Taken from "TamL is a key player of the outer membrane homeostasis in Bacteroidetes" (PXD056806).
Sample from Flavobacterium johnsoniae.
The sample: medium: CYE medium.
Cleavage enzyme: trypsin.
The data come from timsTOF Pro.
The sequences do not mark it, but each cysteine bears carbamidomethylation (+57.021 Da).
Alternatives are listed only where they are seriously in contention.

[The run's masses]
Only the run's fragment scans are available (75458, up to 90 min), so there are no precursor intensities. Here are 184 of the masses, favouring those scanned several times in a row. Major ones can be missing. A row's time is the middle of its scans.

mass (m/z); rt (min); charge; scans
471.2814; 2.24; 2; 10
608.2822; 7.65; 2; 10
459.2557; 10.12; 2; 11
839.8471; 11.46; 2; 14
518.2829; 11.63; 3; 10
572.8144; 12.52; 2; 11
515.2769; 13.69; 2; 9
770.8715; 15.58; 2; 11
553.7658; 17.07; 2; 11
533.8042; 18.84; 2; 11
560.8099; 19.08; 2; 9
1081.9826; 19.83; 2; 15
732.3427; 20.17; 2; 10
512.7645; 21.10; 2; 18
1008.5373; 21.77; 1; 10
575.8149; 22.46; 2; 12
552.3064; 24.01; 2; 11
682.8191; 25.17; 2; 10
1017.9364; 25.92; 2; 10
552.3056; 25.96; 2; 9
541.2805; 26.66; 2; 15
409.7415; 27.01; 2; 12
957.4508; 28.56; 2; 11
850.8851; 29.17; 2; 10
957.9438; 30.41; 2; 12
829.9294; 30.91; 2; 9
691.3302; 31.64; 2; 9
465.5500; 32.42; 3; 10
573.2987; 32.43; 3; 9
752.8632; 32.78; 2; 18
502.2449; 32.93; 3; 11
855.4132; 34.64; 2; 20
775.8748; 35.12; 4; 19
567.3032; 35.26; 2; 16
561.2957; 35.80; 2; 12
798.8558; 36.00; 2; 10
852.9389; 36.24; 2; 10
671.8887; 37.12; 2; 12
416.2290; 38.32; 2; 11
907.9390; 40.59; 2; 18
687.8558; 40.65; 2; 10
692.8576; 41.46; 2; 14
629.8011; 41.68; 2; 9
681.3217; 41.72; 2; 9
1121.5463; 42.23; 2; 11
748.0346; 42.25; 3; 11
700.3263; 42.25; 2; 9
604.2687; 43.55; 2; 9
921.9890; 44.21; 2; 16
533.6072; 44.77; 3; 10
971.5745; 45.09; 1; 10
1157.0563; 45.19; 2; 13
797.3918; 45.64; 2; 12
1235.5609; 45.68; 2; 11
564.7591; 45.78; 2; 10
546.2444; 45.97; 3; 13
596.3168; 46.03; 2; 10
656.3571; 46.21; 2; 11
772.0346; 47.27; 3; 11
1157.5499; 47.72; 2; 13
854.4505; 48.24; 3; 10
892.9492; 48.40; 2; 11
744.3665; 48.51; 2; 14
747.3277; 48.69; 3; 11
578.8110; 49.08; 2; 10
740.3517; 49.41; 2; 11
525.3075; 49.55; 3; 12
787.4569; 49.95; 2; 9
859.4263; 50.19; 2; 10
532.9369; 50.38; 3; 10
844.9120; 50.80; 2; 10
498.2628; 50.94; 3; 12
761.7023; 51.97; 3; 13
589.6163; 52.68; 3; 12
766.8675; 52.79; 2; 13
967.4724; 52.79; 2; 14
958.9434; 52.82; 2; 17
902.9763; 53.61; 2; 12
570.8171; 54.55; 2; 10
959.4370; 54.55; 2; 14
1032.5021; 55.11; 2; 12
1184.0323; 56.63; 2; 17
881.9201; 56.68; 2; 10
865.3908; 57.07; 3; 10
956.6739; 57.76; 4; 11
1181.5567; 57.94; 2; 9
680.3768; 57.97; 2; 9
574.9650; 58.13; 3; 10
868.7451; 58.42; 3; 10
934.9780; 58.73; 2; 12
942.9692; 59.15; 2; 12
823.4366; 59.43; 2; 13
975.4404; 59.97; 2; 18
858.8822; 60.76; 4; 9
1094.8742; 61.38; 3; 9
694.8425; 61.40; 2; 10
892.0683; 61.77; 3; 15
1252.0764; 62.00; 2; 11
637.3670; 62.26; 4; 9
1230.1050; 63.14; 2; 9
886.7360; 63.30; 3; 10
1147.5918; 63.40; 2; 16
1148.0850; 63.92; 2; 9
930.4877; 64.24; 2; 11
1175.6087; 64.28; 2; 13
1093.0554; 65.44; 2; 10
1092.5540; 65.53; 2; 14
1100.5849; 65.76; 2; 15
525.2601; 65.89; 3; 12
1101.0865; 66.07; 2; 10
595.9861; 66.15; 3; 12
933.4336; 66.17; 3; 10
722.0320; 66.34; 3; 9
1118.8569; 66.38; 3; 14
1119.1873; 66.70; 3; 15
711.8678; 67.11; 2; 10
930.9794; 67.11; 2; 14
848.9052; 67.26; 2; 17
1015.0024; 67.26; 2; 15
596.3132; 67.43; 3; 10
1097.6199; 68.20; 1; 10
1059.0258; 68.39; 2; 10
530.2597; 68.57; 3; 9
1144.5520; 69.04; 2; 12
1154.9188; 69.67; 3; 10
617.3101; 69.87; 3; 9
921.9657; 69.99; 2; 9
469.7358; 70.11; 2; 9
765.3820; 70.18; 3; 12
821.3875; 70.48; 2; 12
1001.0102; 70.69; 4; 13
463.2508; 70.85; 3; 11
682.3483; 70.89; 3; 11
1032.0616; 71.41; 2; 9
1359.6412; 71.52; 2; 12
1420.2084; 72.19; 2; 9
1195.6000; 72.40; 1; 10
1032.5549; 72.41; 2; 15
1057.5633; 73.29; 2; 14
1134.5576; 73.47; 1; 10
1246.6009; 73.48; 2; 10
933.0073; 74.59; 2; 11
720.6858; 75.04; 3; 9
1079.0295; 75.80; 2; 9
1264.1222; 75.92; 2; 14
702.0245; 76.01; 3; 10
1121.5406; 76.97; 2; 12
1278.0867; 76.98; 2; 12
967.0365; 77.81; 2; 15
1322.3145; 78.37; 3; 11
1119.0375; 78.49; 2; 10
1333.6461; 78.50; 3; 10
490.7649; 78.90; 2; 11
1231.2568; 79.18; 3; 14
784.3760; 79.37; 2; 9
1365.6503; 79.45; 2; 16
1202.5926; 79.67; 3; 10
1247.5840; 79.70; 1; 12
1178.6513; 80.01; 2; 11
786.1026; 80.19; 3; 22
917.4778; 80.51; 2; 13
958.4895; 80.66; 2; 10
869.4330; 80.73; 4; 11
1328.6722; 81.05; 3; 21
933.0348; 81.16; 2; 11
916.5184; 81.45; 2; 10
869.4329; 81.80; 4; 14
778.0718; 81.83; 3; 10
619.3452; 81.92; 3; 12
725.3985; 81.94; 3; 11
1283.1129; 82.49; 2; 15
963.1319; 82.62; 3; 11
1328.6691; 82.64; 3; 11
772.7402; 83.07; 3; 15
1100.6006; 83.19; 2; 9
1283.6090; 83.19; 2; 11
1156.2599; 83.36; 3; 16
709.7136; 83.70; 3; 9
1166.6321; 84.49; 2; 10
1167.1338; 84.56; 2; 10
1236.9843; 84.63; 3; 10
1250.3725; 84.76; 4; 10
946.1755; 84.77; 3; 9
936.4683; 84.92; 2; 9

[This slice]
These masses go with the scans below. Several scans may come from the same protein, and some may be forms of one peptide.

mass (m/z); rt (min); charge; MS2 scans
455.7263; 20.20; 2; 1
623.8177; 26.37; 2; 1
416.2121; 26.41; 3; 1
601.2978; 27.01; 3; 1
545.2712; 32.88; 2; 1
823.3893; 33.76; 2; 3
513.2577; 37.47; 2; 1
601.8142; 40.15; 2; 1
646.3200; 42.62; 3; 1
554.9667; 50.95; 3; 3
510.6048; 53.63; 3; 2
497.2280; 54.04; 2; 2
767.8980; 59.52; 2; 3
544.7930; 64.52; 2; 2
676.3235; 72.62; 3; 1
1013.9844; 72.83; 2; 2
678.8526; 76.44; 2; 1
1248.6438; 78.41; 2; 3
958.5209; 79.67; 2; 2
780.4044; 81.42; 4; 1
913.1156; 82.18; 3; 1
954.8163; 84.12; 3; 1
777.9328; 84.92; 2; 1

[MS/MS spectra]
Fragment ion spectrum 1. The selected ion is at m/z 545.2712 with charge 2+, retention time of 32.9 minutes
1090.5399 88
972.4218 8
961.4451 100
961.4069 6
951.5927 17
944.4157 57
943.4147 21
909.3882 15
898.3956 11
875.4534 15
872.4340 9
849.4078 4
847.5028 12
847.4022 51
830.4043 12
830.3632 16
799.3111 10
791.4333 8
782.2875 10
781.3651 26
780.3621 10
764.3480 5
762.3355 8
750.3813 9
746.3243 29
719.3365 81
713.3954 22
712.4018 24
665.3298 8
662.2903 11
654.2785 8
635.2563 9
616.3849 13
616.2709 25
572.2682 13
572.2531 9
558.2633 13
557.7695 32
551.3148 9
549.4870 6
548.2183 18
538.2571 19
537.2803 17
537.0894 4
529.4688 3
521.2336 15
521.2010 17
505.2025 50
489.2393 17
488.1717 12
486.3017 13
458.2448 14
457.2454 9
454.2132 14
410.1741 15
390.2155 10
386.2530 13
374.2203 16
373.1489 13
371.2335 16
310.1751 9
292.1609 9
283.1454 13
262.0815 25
Peak assignments: 310.1751 = y2 | 457.2454 = y3 | 572.2682 = y4 | 719.3365 = y5 | 847.4022 = y6 | 961.4451 = y7 | 780.3621 = b6 | 943.4147 = b7 | 830.3632 = y6-NH3 | 944.4157 = y7-NH3 | 616.2709 = b5-NH3 | 505.2025 = internal NQFD
Candidates, best first:
1. KNQFDFYK, probability 99%
Source protein: Uncharacterized protein (Fjoh_0504, A5FMM2)

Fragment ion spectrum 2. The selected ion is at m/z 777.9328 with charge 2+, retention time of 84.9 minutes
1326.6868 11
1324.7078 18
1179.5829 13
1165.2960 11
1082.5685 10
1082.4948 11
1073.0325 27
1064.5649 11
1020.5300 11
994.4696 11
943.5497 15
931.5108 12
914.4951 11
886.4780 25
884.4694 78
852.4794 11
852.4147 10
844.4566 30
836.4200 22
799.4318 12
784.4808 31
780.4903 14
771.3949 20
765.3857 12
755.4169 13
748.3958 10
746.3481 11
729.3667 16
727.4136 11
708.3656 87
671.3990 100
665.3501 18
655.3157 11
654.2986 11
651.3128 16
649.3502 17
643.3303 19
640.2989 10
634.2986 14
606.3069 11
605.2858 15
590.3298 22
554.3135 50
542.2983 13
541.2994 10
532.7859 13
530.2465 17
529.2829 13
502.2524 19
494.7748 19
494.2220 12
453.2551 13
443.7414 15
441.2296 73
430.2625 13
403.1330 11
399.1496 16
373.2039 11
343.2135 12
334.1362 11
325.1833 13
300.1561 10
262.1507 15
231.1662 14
Peak assignments: 231.1662 = y2 | 671.3990 = y6 | 784.4808 = y7 | 530.2465 = b5 | 643.3303 = b6 | 771.3949 = b7 | 884.4694 = b8 | 1082.5685 = b10 | 1324.7078 = b12 | 1064.5649 = b10-H2O | 502.2524 = a5 | 300.1561 = internal LN(deam)A
Candidates, best first:
1. TELN(deam)AIQIPTLELV, probability 75%
2. other, probability 25%
Source protein: Uncharacterized protein (Fjoh_0504, A5FMM2), if the peptide is right

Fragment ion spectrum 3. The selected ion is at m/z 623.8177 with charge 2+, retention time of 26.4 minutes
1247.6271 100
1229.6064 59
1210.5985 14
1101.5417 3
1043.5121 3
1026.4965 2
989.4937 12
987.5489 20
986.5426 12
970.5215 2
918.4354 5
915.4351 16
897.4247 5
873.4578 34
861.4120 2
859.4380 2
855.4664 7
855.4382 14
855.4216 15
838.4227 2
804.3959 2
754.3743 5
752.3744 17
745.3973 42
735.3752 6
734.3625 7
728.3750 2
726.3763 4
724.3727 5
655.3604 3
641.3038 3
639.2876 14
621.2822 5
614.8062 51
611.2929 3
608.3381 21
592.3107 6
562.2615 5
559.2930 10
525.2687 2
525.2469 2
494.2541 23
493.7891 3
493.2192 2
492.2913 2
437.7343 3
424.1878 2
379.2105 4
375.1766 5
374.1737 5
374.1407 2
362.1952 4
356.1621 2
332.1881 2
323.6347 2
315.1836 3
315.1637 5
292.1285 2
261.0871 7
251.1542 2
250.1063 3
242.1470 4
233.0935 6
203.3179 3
Peak assignments: 332.1881 = y3 | 608.3381 = y5 | 745.3973 = y6 | 873.4578 = y7 | 986.5426 = y8 | 559.2930 = y9 2+ | 261.0871 = b2 | 374.1737 = b3 | 639.2876 = b5 | 752.3744 = b6 | 915.4351 = b7 | 315.1637 = y3-NH3 | 728.3750 = y6-NH3 | 356.1621 = b3-H2O | 621.2822 = b5-H2O | 734.3625 = b6-H2O | 897.4247 = b7-H2O | 233.0935 = a2 | 611.2929 = a5 | 614.8062 = parent-H2O 2+ | 242.1470 = internal IQ | 292.1285 = internal YQ | 379.2105 = internal IQH | 492.2913 = internal IQHI
Candidates, best first:
1. EMIQHIYQGK, probability 99%
Source protein: Uncharacterized protein (Fjoh_0504, A5FMM2)

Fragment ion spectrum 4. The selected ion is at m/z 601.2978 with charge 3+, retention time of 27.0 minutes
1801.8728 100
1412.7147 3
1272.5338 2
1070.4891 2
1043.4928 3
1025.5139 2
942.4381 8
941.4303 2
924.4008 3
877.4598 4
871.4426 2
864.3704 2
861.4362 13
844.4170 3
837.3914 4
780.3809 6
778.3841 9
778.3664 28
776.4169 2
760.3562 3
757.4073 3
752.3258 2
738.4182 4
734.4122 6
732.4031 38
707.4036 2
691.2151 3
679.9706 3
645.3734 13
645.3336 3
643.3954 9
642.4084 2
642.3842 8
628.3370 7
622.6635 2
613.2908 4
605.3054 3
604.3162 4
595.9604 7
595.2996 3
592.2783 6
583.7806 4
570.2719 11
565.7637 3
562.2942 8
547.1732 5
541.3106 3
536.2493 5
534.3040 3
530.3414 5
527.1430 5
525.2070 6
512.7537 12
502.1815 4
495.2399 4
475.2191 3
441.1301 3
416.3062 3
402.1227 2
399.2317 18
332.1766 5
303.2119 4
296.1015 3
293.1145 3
Peak assignments: 303.2119 = y2 | 416.3062 = y3 | 530.3414 = y4 | 645.3734 = y5 | 732.4031 = y6 | 861.4362 = y7 | 512.7537 = y8 2+ | 570.2719 = y9 2+ | 399.2317 = b3 | 562.2942 = b4 | 332.1766 = b5 2+ | 778.3664 = b6 | 941.4303 = b7 | 1070.4891 = b8 | 1272.5338 = b10 | 628.3370 = y5-NH3 | 844.4170 = y7-NH3 | 645.3336 = b5-H2O | 760.3562 = b6-H2O | 924.4008 = b7-NH3 | 534.3040 = a4 | 595.2996 = parent-H2O 3+ | 1801.8728 = parent | 293.1145 = internal YE
Candidates, best first:
1. RELYTDYESDNLRK, probability 99%
Source protein: Type IX secretion system membrane protein PorP/SprF (Fjoh_1677, A5FJB8)

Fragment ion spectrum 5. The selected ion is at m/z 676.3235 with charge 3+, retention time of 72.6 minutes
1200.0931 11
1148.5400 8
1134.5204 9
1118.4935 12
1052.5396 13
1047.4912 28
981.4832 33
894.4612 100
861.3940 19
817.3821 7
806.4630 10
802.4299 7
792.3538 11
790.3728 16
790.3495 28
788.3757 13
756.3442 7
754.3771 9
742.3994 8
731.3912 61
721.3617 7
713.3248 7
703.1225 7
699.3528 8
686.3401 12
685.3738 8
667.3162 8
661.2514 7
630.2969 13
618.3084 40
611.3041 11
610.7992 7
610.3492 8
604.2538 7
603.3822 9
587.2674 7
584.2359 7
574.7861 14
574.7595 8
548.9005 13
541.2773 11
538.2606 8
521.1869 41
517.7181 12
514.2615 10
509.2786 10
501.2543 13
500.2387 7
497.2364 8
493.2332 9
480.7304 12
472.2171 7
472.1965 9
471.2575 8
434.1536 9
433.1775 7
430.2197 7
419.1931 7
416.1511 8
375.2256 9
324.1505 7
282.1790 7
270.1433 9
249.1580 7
Peak assignments: 375.2256 = y3 | 618.3084 = y5 | 731.3912 = y6 | 894.4612 = y7 | 981.4832 = y8 | 1052.5396 = y9 | 521.1869 = b4 | 790.3495 = b7 | 861.3940 = b8 | 471.2575 = y4-H2O | 1148.5400 = y10-H2O | 574.7861 = y10-H2O 2+ | 610.7992 = y11-NH3 2+ | 434.1536 = internal CLC
Candidates, best first:
1. SCLCVGLANASYLENDIK, probability 99%
Source protein: Uncharacterized protein (Fjoh_0504, A5FMM2)

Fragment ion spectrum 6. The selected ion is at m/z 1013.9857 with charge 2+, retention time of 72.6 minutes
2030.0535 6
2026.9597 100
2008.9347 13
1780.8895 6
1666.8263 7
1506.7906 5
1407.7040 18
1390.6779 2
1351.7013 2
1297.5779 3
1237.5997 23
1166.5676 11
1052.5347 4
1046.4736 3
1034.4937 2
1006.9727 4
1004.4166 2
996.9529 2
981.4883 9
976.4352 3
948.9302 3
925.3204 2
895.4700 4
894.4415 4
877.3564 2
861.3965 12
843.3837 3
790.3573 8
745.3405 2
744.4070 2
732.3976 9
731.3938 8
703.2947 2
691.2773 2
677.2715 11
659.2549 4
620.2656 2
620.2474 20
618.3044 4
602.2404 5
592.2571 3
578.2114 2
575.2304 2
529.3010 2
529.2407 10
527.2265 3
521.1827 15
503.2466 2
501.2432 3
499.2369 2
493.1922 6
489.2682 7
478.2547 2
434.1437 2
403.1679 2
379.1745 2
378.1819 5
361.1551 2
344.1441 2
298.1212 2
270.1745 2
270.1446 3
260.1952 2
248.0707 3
The same neutral mass as scan 5, in a different charge state and at about the same time. Shared peaks include that scan's b4, b7, b8, y5, y6, y7, y8 and y9.
Peak assignments: 260.1952 = y2 | 489.2682 = y4 | 618.3044 = y5 | 731.3938 = y6 | 894.4415 = y7 | 981.4883 = y8 | 1052.5347 = y9 | 1166.5676 = y10 | 1237.5997 = y11 | 1407.7040 = y13 | 1506.7906 = y14 | 1666.8263 = y15 | 248.0707 = b2 | 361.1551 = b3 | 521.1827 = b4 | 620.2474 = b5 | 677.2715 = b6 | 790.3573 = b7 | 861.3965 = b8 | 1046.4736 = b10 | 1390.6779 = y13-NH3 | 602.2404 = b5-H2O | 659.2549 = b6-H2O | 843.3837 = b8-H2O | 493.1922 = a4 | 592.2571 = a5 | 2026.9597 = parent
Candidates, best first:
1. SCLCVGLANASYLENDIK, probability 99%
Source protein: Uncharacterized protein (Fjoh_0504, A5FMM2)

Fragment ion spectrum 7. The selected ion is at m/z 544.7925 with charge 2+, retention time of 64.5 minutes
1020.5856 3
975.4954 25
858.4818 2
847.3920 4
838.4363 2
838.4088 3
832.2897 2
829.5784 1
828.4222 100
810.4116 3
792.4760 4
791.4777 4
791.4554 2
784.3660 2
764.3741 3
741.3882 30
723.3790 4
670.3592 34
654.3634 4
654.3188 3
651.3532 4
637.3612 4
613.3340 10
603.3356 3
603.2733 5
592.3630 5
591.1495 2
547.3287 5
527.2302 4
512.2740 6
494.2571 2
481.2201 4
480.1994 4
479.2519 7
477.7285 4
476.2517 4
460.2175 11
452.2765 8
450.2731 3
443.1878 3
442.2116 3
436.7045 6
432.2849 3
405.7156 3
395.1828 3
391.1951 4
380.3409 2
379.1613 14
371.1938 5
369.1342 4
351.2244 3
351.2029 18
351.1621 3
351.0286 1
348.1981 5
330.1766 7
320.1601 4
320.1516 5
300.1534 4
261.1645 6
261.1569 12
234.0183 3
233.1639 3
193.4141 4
Peak assignments: 351.2029 = y3 | 450.2731 = y4 | 613.3340 = y5 | 670.3592 = y6 | 741.3882 = y7 | 371.1938 = y7 2+ | 828.4222 = y8 | 975.4954 = y9 | 261.1569 = b2 | 348.1981 = b3 | 476.2517 = b5 | 810.4116 = y8-H2O | 405.7156 = y8-H2O 2+ | 479.2519 = y9-H2O 2+ | 330.1766 = b3-H2O | 233.1639 = a2 | 320.1601 = internal GYV | 379.1613 = internal SAGY | 391.1951 = internal AGYV
Candidates, best first:
1. LFSAGYVFGK, probability 99%
Source protein: Type IX secretion system membrane protein PorP/SprF (Fjoh_1677, A5FJB8)

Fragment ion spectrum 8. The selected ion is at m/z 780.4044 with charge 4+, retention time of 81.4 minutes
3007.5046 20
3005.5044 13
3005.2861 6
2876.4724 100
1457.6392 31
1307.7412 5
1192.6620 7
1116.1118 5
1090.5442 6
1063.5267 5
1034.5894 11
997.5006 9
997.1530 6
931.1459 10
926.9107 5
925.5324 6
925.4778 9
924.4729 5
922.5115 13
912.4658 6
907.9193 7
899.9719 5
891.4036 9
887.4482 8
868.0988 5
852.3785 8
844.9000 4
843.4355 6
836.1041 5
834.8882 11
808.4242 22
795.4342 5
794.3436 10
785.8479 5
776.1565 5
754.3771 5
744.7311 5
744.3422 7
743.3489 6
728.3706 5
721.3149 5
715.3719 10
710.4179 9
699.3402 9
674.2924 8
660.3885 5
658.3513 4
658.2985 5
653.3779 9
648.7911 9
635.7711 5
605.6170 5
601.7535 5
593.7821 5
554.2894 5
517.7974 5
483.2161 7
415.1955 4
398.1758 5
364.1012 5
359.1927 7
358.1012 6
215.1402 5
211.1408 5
Peak assignments: 808.4242 = y6 | 1034.5894 = y8 | 517.7974 = y8 2+ | 1192.6620 = y10 | 653.3779 = y11 2+ | 1116.1118 = y20 2+ | 2876.4724 = y27 | 3005.5044 = y28 | 794.3436 = b16 2+ | 648.7911 = b13-H2O 2+ | 1090.5442 = b22-H2O 2+ | 215.1402 = a2 | 776.1565 = parent-NH3 4+
Candidates, best first:
1. IESGLNCGGHAFATDGLLLGTILEEFKQK, probability 90%
Source protein: Uncharacterized protein (Fjoh_0504, A5FMM2)

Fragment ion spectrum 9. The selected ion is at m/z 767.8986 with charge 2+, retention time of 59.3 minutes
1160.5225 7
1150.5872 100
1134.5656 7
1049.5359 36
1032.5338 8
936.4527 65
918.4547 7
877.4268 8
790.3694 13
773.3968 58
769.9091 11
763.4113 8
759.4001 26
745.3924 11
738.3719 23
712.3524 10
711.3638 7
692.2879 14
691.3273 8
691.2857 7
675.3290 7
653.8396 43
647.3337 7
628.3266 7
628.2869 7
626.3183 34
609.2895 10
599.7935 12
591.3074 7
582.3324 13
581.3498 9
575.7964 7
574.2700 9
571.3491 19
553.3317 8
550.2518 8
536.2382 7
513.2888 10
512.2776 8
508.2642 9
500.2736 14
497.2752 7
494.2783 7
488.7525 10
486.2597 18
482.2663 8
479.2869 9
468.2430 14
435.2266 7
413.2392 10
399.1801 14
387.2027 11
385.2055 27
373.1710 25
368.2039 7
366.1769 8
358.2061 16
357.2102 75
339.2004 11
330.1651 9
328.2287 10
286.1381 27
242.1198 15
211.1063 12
Peak assignments: 512.2776 = y4 | 626.3183 = y5 | 773.3968 = y6 | 387.2027 = y6 2+ | 936.4527 = y7 | 1049.5359 = y8 | 1150.5872 = y9 | 575.7964 = y9 2+ | 653.8396 = y11 2+ | 711.3638 = y12 2+ | 286.1381 = b3 | 385.2055 = b4 | 486.2597 = b5 | 357.2102 = y3-H2O | 494.2783 = y4-H2O | 609.2895 = y5-NH3 | 918.4547 = y7-H2O | 211.1063 = b2-H2O | 468.2430 = b5-H2O | 366.1769 = internal HEV | 373.1710 = internal DGVT
Candidates, best first:
1. LDGVTLYFNHEVK, probability 99%
Source protein: Probable malate:quinone oxidoreductase (mqo, A5FGX2)

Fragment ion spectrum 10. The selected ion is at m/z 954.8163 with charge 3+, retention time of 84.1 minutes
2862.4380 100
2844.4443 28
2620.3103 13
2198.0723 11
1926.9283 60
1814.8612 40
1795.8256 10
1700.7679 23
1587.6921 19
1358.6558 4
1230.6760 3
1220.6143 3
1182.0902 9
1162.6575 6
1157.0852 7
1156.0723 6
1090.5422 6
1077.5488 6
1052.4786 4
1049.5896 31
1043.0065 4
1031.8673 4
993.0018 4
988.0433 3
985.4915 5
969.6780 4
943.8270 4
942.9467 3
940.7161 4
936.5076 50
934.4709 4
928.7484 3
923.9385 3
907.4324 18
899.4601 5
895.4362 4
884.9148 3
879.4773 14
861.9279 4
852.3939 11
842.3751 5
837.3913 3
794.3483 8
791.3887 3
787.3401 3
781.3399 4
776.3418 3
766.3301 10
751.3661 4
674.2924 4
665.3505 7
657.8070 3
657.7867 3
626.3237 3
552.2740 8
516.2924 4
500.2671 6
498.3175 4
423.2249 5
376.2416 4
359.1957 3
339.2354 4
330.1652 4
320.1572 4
Compared with scan 8, this peptide measures about 256.16 Da lighter. The peaks in common include that scan's b16 2+. Shifted by that mass, divided by the ion's charge: scan 8's y6 to 552.2740 (y4 here), y10 to 936.5076 (y8 here), y20 2+ to 988.0433 (y18 2+ here), y27 to 2620.3103 (y25 here).
Peak assignments: 423.2249 = y3 | 552.2740 = y4 | 665.3505 = y5 | 879.4773 = y7 | 936.5076 = y8 | 1049.5896 = y9 | 1162.6575 = y10 | 988.0433 = y18 2+ | 1182.0902 = y22 2+ | 2620.3103 = y25 | 330.1652 = b3 | 500.2671 = b5 | 657.8070 = b13 2+ | 1587.6921 = b16 | 794.3483 = b16 2+ | 1700.7679 = b17 | 907.4324 = b18 2+ | 1926.9283 = b19 | 1043.0065 = b21 2+ | 2198.0723 = b22 | 1156.0723 = b23 2+ | 1220.6143 = b24 2+ | 1358.6558 = b26 2+ | 516.2924 = y9-H2O 2+ | 842.3751 = b17-NH3 2+ | 1795.8256 = b18-H2O | 1090.5422 = b22-H2O 2+ | 2862.4380 = parent
Candidates, best first:
1. IESGLNCGGHAFATDGLLLGTILEEFK, probability 99%
Source protein: Uncharacterized protein (Fjoh_0504, A5FMM2)

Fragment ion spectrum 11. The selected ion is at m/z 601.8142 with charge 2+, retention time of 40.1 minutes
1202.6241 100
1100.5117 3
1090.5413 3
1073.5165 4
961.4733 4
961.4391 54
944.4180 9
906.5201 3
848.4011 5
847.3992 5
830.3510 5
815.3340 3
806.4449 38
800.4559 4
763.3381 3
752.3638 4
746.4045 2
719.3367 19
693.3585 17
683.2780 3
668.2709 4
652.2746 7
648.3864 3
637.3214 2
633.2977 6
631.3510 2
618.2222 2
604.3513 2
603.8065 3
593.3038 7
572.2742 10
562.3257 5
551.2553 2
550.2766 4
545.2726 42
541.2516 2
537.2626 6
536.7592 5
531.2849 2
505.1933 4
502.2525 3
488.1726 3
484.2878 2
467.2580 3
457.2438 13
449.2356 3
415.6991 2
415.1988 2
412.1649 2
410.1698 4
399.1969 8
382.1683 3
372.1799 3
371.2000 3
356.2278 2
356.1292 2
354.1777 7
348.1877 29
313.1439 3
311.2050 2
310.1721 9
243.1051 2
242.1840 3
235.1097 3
Against scan 1, the neutral mass is about 113.09 Da heavier. Recurring here: scan 1's y2, y3, y4, y5, y6 and y7.
Peak assignments: 310.1721 = y2 | 457.2438 = y3 | 572.2742 = y4 | 719.3367 = y5 | 847.3992 = y6 | 961.4391 = y7 | 545.2726 = y8 2+ | 242.1840 = b2 | 356.2278 = b3 | 484.2878 = b4 | 631.3510 = b5 | 415.1988 = y6-H2O 2+ | 944.4180 = y7-NH3 | 536.7592 = y8-NH3 2+ | 467.2580 = b4-NH3 | 593.3038 = parent-NH3 2+ | 1202.6241 = parent | 371.2000 = internal KNQ | 410.1698 = internal FDF | 537.2626 = y8-NH3 2+ 13C | 848.4011 = y6 13C
Candidates, best first:
1. IKNQFDFYK, probability 99%
Source protein: Uncharacterized protein (Fjoh_0504, A5FMM2)

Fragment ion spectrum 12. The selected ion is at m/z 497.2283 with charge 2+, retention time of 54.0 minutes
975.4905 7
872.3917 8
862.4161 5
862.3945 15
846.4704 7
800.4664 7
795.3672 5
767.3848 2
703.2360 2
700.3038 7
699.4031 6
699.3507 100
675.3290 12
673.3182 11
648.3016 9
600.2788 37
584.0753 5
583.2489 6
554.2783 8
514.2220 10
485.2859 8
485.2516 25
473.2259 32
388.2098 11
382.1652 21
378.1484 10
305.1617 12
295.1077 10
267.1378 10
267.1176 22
Peak assignments: 485.2516 = y3 | 600.2788 = y4 | 699.3507 = y5 | 862.4161 = y6 | 295.1077 = b2 | 305.1617 = y2-NH3 | 583.2489 = y4-NH3 | 267.1176 = a2
Candidates, best first:
1. MYVDYFR, probability 99%
Source protein: Uncharacterized protein (Fjoh_0504, A5FMM2)

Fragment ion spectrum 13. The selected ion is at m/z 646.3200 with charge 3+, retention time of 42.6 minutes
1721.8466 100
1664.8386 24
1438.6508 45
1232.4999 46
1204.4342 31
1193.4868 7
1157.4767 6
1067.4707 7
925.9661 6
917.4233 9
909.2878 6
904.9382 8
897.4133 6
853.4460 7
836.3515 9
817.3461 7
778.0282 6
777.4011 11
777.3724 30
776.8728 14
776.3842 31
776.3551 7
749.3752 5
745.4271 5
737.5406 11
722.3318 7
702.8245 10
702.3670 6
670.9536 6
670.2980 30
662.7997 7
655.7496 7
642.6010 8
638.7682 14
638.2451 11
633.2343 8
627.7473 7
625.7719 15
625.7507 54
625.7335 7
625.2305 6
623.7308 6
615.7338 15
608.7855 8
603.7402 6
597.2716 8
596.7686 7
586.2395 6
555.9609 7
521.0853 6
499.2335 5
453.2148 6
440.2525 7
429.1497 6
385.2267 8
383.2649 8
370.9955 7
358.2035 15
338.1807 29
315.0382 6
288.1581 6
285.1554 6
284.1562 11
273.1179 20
Peak assignments: 596.7686 = y10 2+ | 670.2980 = y11 2+ | 1438.6508 = y12 | 776.3842 = y13 2+ | 1664.8386 = y14 | 1721.8466 = y15 | 273.1179 = b4 | 745.4271 = b8 | 817.3461 = y7-H2O | 383.2649 = internal GIIV | 597.2716 = y10 2+ 13C
Candidates, best first:
1. SGAGIIVFNDKN(deam)GYHSEK, probability 45%
2. SGAGIIVFN(deam)DKNGYHSEK, probability 10%
3. other, probability 45%
Source protein: Type IX secretion system membrane protein PorP/SprF (Fjoh_1677, A5FJB8), if the peptide is right

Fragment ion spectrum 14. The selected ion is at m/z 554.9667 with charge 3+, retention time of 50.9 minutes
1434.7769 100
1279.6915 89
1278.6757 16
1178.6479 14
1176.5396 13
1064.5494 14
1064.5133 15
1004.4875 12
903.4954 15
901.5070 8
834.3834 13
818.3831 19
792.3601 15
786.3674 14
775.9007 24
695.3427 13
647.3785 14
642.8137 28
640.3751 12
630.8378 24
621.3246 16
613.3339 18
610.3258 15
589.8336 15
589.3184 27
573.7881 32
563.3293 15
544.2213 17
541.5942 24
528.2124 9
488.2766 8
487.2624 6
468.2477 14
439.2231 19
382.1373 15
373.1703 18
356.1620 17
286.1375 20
Relative to scan 9, this peptide measures about 128.10 Da heavier. The peaks in common include that scan's b3. Shifted by that mass: scan 9's y4 to 640.3751 (y5 here), y7 to 1064.5494 (y8 here), y9 to 1278.6757 (y10 here).
Peak assignments: 640.3751 = y5 | 1064.5494 = y8 | 589.3184 = y9 2+ | 1278.6757 = y10 | 1434.7769 = y12 | 286.1375 = b3 | 630.8378 = y10-H2O 2+ | 468.2477 = b5-H2O | 373.1703 = internal DGVT
Candidates, best first:
1. LDGVTLYFNHEVKK, probability 99%
Source protein: Probable malate:quinone oxidoreductase (mqo, A5FGX2)

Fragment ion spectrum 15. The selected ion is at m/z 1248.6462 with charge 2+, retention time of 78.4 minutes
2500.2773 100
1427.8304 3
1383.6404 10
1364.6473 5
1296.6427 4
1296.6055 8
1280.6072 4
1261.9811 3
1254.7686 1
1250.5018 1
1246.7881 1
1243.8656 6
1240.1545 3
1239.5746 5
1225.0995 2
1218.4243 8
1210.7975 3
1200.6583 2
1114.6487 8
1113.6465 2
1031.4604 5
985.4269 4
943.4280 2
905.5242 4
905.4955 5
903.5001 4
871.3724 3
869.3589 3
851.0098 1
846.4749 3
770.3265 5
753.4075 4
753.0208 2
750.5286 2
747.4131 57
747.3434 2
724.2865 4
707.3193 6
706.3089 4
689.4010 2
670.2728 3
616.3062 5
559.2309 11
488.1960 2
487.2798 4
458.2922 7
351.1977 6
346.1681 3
Peak assignments: 747.4131 = y6 | 846.4749 = y7 | 903.5001 = y8 | 1113.6465 = y10 | 1200.6583 = y11 | 559.2309 = b5 | 706.3089 = b6 | 869.3589 = b7 | 1296.6055 = b11 | 1383.6404 = b12 | 488.1960 = internal KEDD
Candidates, best first:
1. AKEDDFYLSNISPLGVPFNTLR, probability 90%
Source protein: Uncharacterized protein (Fjoh_0504, A5FMM2)

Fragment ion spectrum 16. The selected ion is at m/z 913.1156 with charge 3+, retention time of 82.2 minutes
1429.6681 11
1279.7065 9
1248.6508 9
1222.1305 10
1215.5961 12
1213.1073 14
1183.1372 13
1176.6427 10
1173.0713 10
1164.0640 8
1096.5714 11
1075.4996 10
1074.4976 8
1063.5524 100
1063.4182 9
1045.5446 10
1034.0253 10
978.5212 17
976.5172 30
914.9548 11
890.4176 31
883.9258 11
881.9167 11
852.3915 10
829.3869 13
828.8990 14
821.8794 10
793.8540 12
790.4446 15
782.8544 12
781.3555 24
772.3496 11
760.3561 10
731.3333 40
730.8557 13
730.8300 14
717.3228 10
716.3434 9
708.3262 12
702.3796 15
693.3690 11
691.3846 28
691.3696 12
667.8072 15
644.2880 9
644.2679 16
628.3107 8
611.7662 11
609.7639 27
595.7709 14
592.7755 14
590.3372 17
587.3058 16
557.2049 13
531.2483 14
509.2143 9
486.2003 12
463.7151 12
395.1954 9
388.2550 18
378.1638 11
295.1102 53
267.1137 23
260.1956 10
Peak assignments: 260.1956 = y2 | 388.2550 = y3 | 590.3372 = y5 | 691.3846 = y6 | 790.4446 = y7 | 976.5172 = y9 | 1063.5524 = y10 | 1176.6427 = y11 | 1222.1305 = y21 2+ | 295.1102 = b2 | 509.2143 = b4 | 609.7639 = b9 2+ | 730.8300 = b11 2+ | 781.3555 = b12 2+ | 1074.4976 = b18 2+ | 1045.5446 = y10-H2O | 1164.0640 = y20-NH3 2+ | 1213.1073 = y21-H2O 2+ | 772.3496 = b12-H2O 2+ | 828.8990 = b13-H2O 2+ | 829.3869 = b13-NH3 2+ | 267.1137 = a2
Candidates, best first:
1. MYVDYFRNEIETISGEVTAMQIK, probability 99%
Source protein: Uncharacterized protein (Fjoh_0504, A5FMM2)

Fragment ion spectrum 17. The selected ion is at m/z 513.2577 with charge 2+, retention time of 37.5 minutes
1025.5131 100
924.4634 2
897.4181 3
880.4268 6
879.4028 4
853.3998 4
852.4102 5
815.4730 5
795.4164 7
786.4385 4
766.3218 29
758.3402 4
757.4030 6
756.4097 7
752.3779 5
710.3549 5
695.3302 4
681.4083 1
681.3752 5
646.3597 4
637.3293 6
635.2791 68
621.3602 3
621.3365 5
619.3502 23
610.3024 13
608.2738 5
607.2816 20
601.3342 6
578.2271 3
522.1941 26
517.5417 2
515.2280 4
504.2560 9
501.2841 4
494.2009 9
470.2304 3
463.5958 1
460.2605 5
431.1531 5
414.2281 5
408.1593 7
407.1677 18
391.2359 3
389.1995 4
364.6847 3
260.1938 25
Peak assignments: 260.1938 = y2 | 391.2359 = y3 | 619.3502 = y5 | 756.4097 = y6 | 414.2281 = y7 2+ | 407.1677 = b4 | 522.1941 = b5 | 635.2791 = b6 | 766.3218 = b7 | 879.4028 = b8 | 601.3342 = y5-H2O | 494.2009 = a5 | 607.2816 = a6 | 504.2560 = parent-H2O 2+ | 1025.5131 = parent
Candidates, best first:
1. (pyro)-QSAHDLMIK, probability 99%
Source protein: Uncharacterized protein (Fjoh_0504, A5FMM2)

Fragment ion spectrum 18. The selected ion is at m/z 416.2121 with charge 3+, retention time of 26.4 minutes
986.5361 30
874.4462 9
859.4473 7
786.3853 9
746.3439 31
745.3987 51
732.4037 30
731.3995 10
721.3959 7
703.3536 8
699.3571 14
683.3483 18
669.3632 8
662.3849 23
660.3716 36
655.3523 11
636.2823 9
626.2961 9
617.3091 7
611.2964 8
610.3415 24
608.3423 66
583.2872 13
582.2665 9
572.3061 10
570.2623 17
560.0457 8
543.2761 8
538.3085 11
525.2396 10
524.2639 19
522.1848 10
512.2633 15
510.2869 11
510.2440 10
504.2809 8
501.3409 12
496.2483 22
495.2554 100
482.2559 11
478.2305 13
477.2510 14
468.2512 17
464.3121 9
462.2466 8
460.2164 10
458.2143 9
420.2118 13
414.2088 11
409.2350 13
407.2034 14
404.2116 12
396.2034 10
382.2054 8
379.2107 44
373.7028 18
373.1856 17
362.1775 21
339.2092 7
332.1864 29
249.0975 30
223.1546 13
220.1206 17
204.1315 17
The same neutral mass as scan 3, at another charge and at about the same time. Recurring here: that scan's y3, y5, y6 and y8.
Peak assignments: 204.1315 = y2 | 332.1864 = y3 | 495.2554 = y4 | 608.3423 = y5 | 745.3987 = y6 | 986.5361 = y8 | 458.2143 = b7 2+ | 478.2305 = y4-NH3 | 373.1856 = internal MIQ | 414.2088 = internal HIY | 510.2440 = internal MIQH
Candidates, best first:
1. EMIQHIYQGK, probability 99%
Source protein: Uncharacterized protein (Fjoh_0504, A5FMM2)

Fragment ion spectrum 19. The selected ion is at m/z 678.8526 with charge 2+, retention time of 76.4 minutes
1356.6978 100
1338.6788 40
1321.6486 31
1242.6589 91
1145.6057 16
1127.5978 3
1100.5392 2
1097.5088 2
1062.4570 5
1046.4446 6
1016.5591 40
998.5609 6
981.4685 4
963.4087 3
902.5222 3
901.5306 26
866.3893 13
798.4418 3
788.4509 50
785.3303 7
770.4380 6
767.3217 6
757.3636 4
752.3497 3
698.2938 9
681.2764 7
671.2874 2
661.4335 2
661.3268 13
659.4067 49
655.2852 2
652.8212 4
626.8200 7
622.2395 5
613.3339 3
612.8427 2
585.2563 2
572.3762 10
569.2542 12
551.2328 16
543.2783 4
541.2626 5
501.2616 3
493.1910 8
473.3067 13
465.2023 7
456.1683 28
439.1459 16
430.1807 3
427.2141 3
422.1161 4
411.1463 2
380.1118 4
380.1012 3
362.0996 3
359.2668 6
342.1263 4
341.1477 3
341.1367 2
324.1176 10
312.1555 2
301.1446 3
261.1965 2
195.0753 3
Peak assignments: 659.4067 = y6 | 1242.6589 = y11 | 698.2938 = b6 | 1097.5088 = b10 | 681.2764 = b6-NH3 | 1356.6978 = parent
Candidates, best first:
1. NMFFTGVTAQIK, probability 75%
2. other, probability 25%
Source protein: Alginate export (SAMN05444388_11451, A0A1M5UM38), if the peptide is right

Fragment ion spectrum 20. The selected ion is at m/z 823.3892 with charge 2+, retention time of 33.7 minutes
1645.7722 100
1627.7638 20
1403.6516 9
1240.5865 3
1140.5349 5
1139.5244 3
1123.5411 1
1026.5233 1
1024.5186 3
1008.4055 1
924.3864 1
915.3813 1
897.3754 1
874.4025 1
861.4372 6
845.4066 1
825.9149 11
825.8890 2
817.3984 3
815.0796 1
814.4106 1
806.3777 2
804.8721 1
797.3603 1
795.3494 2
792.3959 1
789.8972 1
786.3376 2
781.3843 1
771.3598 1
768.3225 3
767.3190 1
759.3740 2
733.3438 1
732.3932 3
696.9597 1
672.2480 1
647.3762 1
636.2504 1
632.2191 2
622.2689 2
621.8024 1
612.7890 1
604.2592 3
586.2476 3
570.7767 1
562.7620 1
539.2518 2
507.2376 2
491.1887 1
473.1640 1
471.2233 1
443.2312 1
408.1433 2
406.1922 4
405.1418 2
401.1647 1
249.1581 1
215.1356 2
Relative to scan 4, the neutral mass is about 156.11 Da lighter. Recurring here: that scan's y6 and y7. Shifted by that mass: scan 4's b4 to 406.1922 (b3 here), b6 to 622.2689 (b5 here).
Peak assignments: 732.3932 = y6 | 861.4372 = y7 | 1024.5186 = y8 | 1139.5244 = y9 | 1240.5865 = y10 | 1403.6516 = y11 | 406.1922 = b3 | 507.2376 = b4 | 622.2689 = b5 | 604.2592 = b5-H2O | 767.3190 = b6-H2O | 215.1356 = a2
Candidates, best first:
1. ELYTDYESDNLRK, probability 99%
Source protein: Type IX secretion system membrane protein PorP/SprF (Fjoh_1677, A5FJB8)

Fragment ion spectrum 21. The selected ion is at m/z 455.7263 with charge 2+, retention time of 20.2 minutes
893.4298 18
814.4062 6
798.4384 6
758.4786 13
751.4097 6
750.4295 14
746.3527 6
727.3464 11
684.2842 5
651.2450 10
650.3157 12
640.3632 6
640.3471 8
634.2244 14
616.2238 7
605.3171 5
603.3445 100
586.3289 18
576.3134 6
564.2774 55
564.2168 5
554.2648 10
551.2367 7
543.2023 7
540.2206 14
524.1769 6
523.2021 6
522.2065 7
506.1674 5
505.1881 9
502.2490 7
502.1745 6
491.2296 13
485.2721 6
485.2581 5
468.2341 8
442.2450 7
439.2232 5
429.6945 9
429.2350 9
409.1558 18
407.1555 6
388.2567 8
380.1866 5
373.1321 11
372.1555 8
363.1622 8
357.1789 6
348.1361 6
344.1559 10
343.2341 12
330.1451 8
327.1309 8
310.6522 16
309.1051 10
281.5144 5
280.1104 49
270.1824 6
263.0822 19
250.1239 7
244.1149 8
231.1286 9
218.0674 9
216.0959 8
Peak assignments: 388.2567 = y3 | 603.3445 = y5 | 409.1558 = b3 | 523.2021 = b4 | 651.2450 = b5 | 485.2721 = y4-NH3 | 586.3289 = y5-NH3 | 505.1881 = b4-H2O | 506.1674 = b4-NH3 | 634.2244 = b5-NH3 | 280.1104 = a2 | 344.1559 = internal TNQ | 491.2296 = internal FTNQ
Candidates, best first:
1. CFTNQIK, probability 90%
Source protein: Probable malate:quinone oxidoreductase (mqo, A5FGX2)

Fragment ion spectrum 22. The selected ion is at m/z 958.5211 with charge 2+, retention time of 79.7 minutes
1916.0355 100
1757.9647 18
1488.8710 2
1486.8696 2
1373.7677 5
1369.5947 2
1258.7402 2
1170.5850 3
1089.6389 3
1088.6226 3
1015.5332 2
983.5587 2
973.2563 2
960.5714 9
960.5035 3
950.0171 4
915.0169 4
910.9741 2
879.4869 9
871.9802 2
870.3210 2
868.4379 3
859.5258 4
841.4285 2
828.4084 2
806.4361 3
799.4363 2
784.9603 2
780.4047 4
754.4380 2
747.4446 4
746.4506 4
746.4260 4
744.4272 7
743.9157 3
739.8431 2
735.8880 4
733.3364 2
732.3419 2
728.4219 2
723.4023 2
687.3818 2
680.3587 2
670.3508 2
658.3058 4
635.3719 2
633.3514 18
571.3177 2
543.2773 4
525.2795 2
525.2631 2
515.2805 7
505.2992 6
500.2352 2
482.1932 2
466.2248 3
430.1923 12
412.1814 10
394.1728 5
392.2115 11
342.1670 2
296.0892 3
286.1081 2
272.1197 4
Peak assignments: -
Candidates, best first: none found

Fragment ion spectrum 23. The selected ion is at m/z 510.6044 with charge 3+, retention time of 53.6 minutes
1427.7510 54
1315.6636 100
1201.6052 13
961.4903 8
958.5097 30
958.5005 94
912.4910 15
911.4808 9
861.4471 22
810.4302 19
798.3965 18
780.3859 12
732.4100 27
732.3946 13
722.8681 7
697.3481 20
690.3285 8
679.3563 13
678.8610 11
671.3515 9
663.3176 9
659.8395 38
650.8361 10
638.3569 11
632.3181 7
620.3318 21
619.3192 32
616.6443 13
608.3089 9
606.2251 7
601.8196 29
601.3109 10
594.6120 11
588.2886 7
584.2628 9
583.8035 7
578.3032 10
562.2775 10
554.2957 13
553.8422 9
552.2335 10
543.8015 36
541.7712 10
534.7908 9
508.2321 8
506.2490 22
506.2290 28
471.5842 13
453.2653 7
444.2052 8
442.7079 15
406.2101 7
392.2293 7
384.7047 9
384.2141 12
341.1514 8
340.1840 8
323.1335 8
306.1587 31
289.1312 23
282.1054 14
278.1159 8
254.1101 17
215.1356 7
Peak assignments: 306.1587 = y2 | 619.3192 = y5 | 732.4100 = y6 | 861.4471 = y7 | 958.5005 = y8 | 543.8015 = y9 2+ | 1201.6052 = y10 | 601.3109 = y10 2+ | 1315.6636 = y11 | 215.1356 = b2 | 444.2052 = b4 | 798.3965 = b7 | 911.4808 = b8 | 289.1312 = y2-NH3 | 534.7908 = y9-H2O 2+ | 554.2957 = b5-H2O | 780.3859 = b7-H2O | 340.1840 = internal PEL
Candidates, best first:
1. TLNDKPELLAEMR, probability 99%
Source protein: Probable malate:quinone oxidoreductase (mqo, A5FGX2)

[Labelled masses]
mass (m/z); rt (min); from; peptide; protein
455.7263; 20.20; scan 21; CFTNQIK; mqo
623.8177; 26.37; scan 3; EMIQHIYQGK; Uncharacterized protein (A5FMM2)
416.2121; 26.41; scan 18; EMIQHIYQGK; Uncharacterized protein (A5FMM2)
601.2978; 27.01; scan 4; RELYTDYESDNLRK; Type IX secretion system membrane protein PorP/SprF (A5FJB8)
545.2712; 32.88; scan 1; KNQFDFYK; Uncharacterized protein (A5FMM2)
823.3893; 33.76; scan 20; ELYTDYESDNLRK; Type IX secretion system membrane protein PorP/SprF (A5FJB8)
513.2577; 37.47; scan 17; (pyro)-QSAHDLMIK; Uncharacterized protein (A5FMM2)
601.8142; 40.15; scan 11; IKNQFDFYK; Uncharacterized protein (A5FMM2)
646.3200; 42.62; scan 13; SGAGIIVFNDKN(deam)GYHSEK (only a guess); Type IX secretion system membrane protein PorP/SprF (A5FJB8), if the peptide is right
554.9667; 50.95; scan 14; LDGVTLYFNHEVKK; mqo
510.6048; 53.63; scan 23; TLNDKPELLAEMR; mqo
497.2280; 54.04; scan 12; MYVDYFR; Uncharacterized protein (A5FMM2)
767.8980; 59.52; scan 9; LDGVTLYFNHEVK; mqo
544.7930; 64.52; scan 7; LFSAGYVFGK; Type IX secretion system membrane protein PorP/SprF (A5FJB8)
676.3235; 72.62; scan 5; SCLCVGLANASYLENDIK; Uncharacterized protein (A5FMM2)
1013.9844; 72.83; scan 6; SCLCVGLANASYLENDIK; Uncharacterized protein (A5FMM2)
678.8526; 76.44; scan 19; NMFFTGVTAQIK (uncertain); Alginate export (A0A1M5UM38), if the peptide is right
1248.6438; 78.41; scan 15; AKEDDFYLSNISPLGVPFNTLR; Uncharacterized protein (A5FMM2)
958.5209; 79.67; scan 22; not assigned; -
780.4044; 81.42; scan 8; IESGLNCGGHAFATDGLLLGTILEEFKQK; Uncharacterized protein (A5FMM2)
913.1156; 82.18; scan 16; MYVDYFRNEIETISGEVTAMQIK; Uncharacterized protein (A5FMM2)
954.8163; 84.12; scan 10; IESGLNCGGHAFATDGLLLGTILEEFK; Uncharacterized protein (A5FMM2)
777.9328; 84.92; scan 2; TELN(deam)AIQIPTLELV (uncertain); Uncharacterized protein (A5FMM2), if the peptide is right

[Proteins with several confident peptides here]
- Scans 1, 3, 5, 6, 8, 10, 11, 12, 15, 16, 17 and 18: 10 peptides of Uncharacterized protein (Fjoh_0504, A5FMM2). These scans cover residues 249-277, 283-291, 359-380, 455-472, 499-508, 525-547 and 580-588 of its 602 residues. Scan 2 may belong here too.
- Scans 4, 7 and 20: 3 peptides of Type IX secretion system membrane protein PorP/SprF (Fjoh_1677, A5FJB8). These scans cover residues 183-196 and 198-207 of its 329 residues. Scan 13 may belong here too.
- Scans 9, 14, 21 and 23: 4 peptides of Probable malate:quinone oxidoreductase (mqo, A5FGX2). These scans cover residues 200-213, 451-457 and 475-487 of its 497 residues.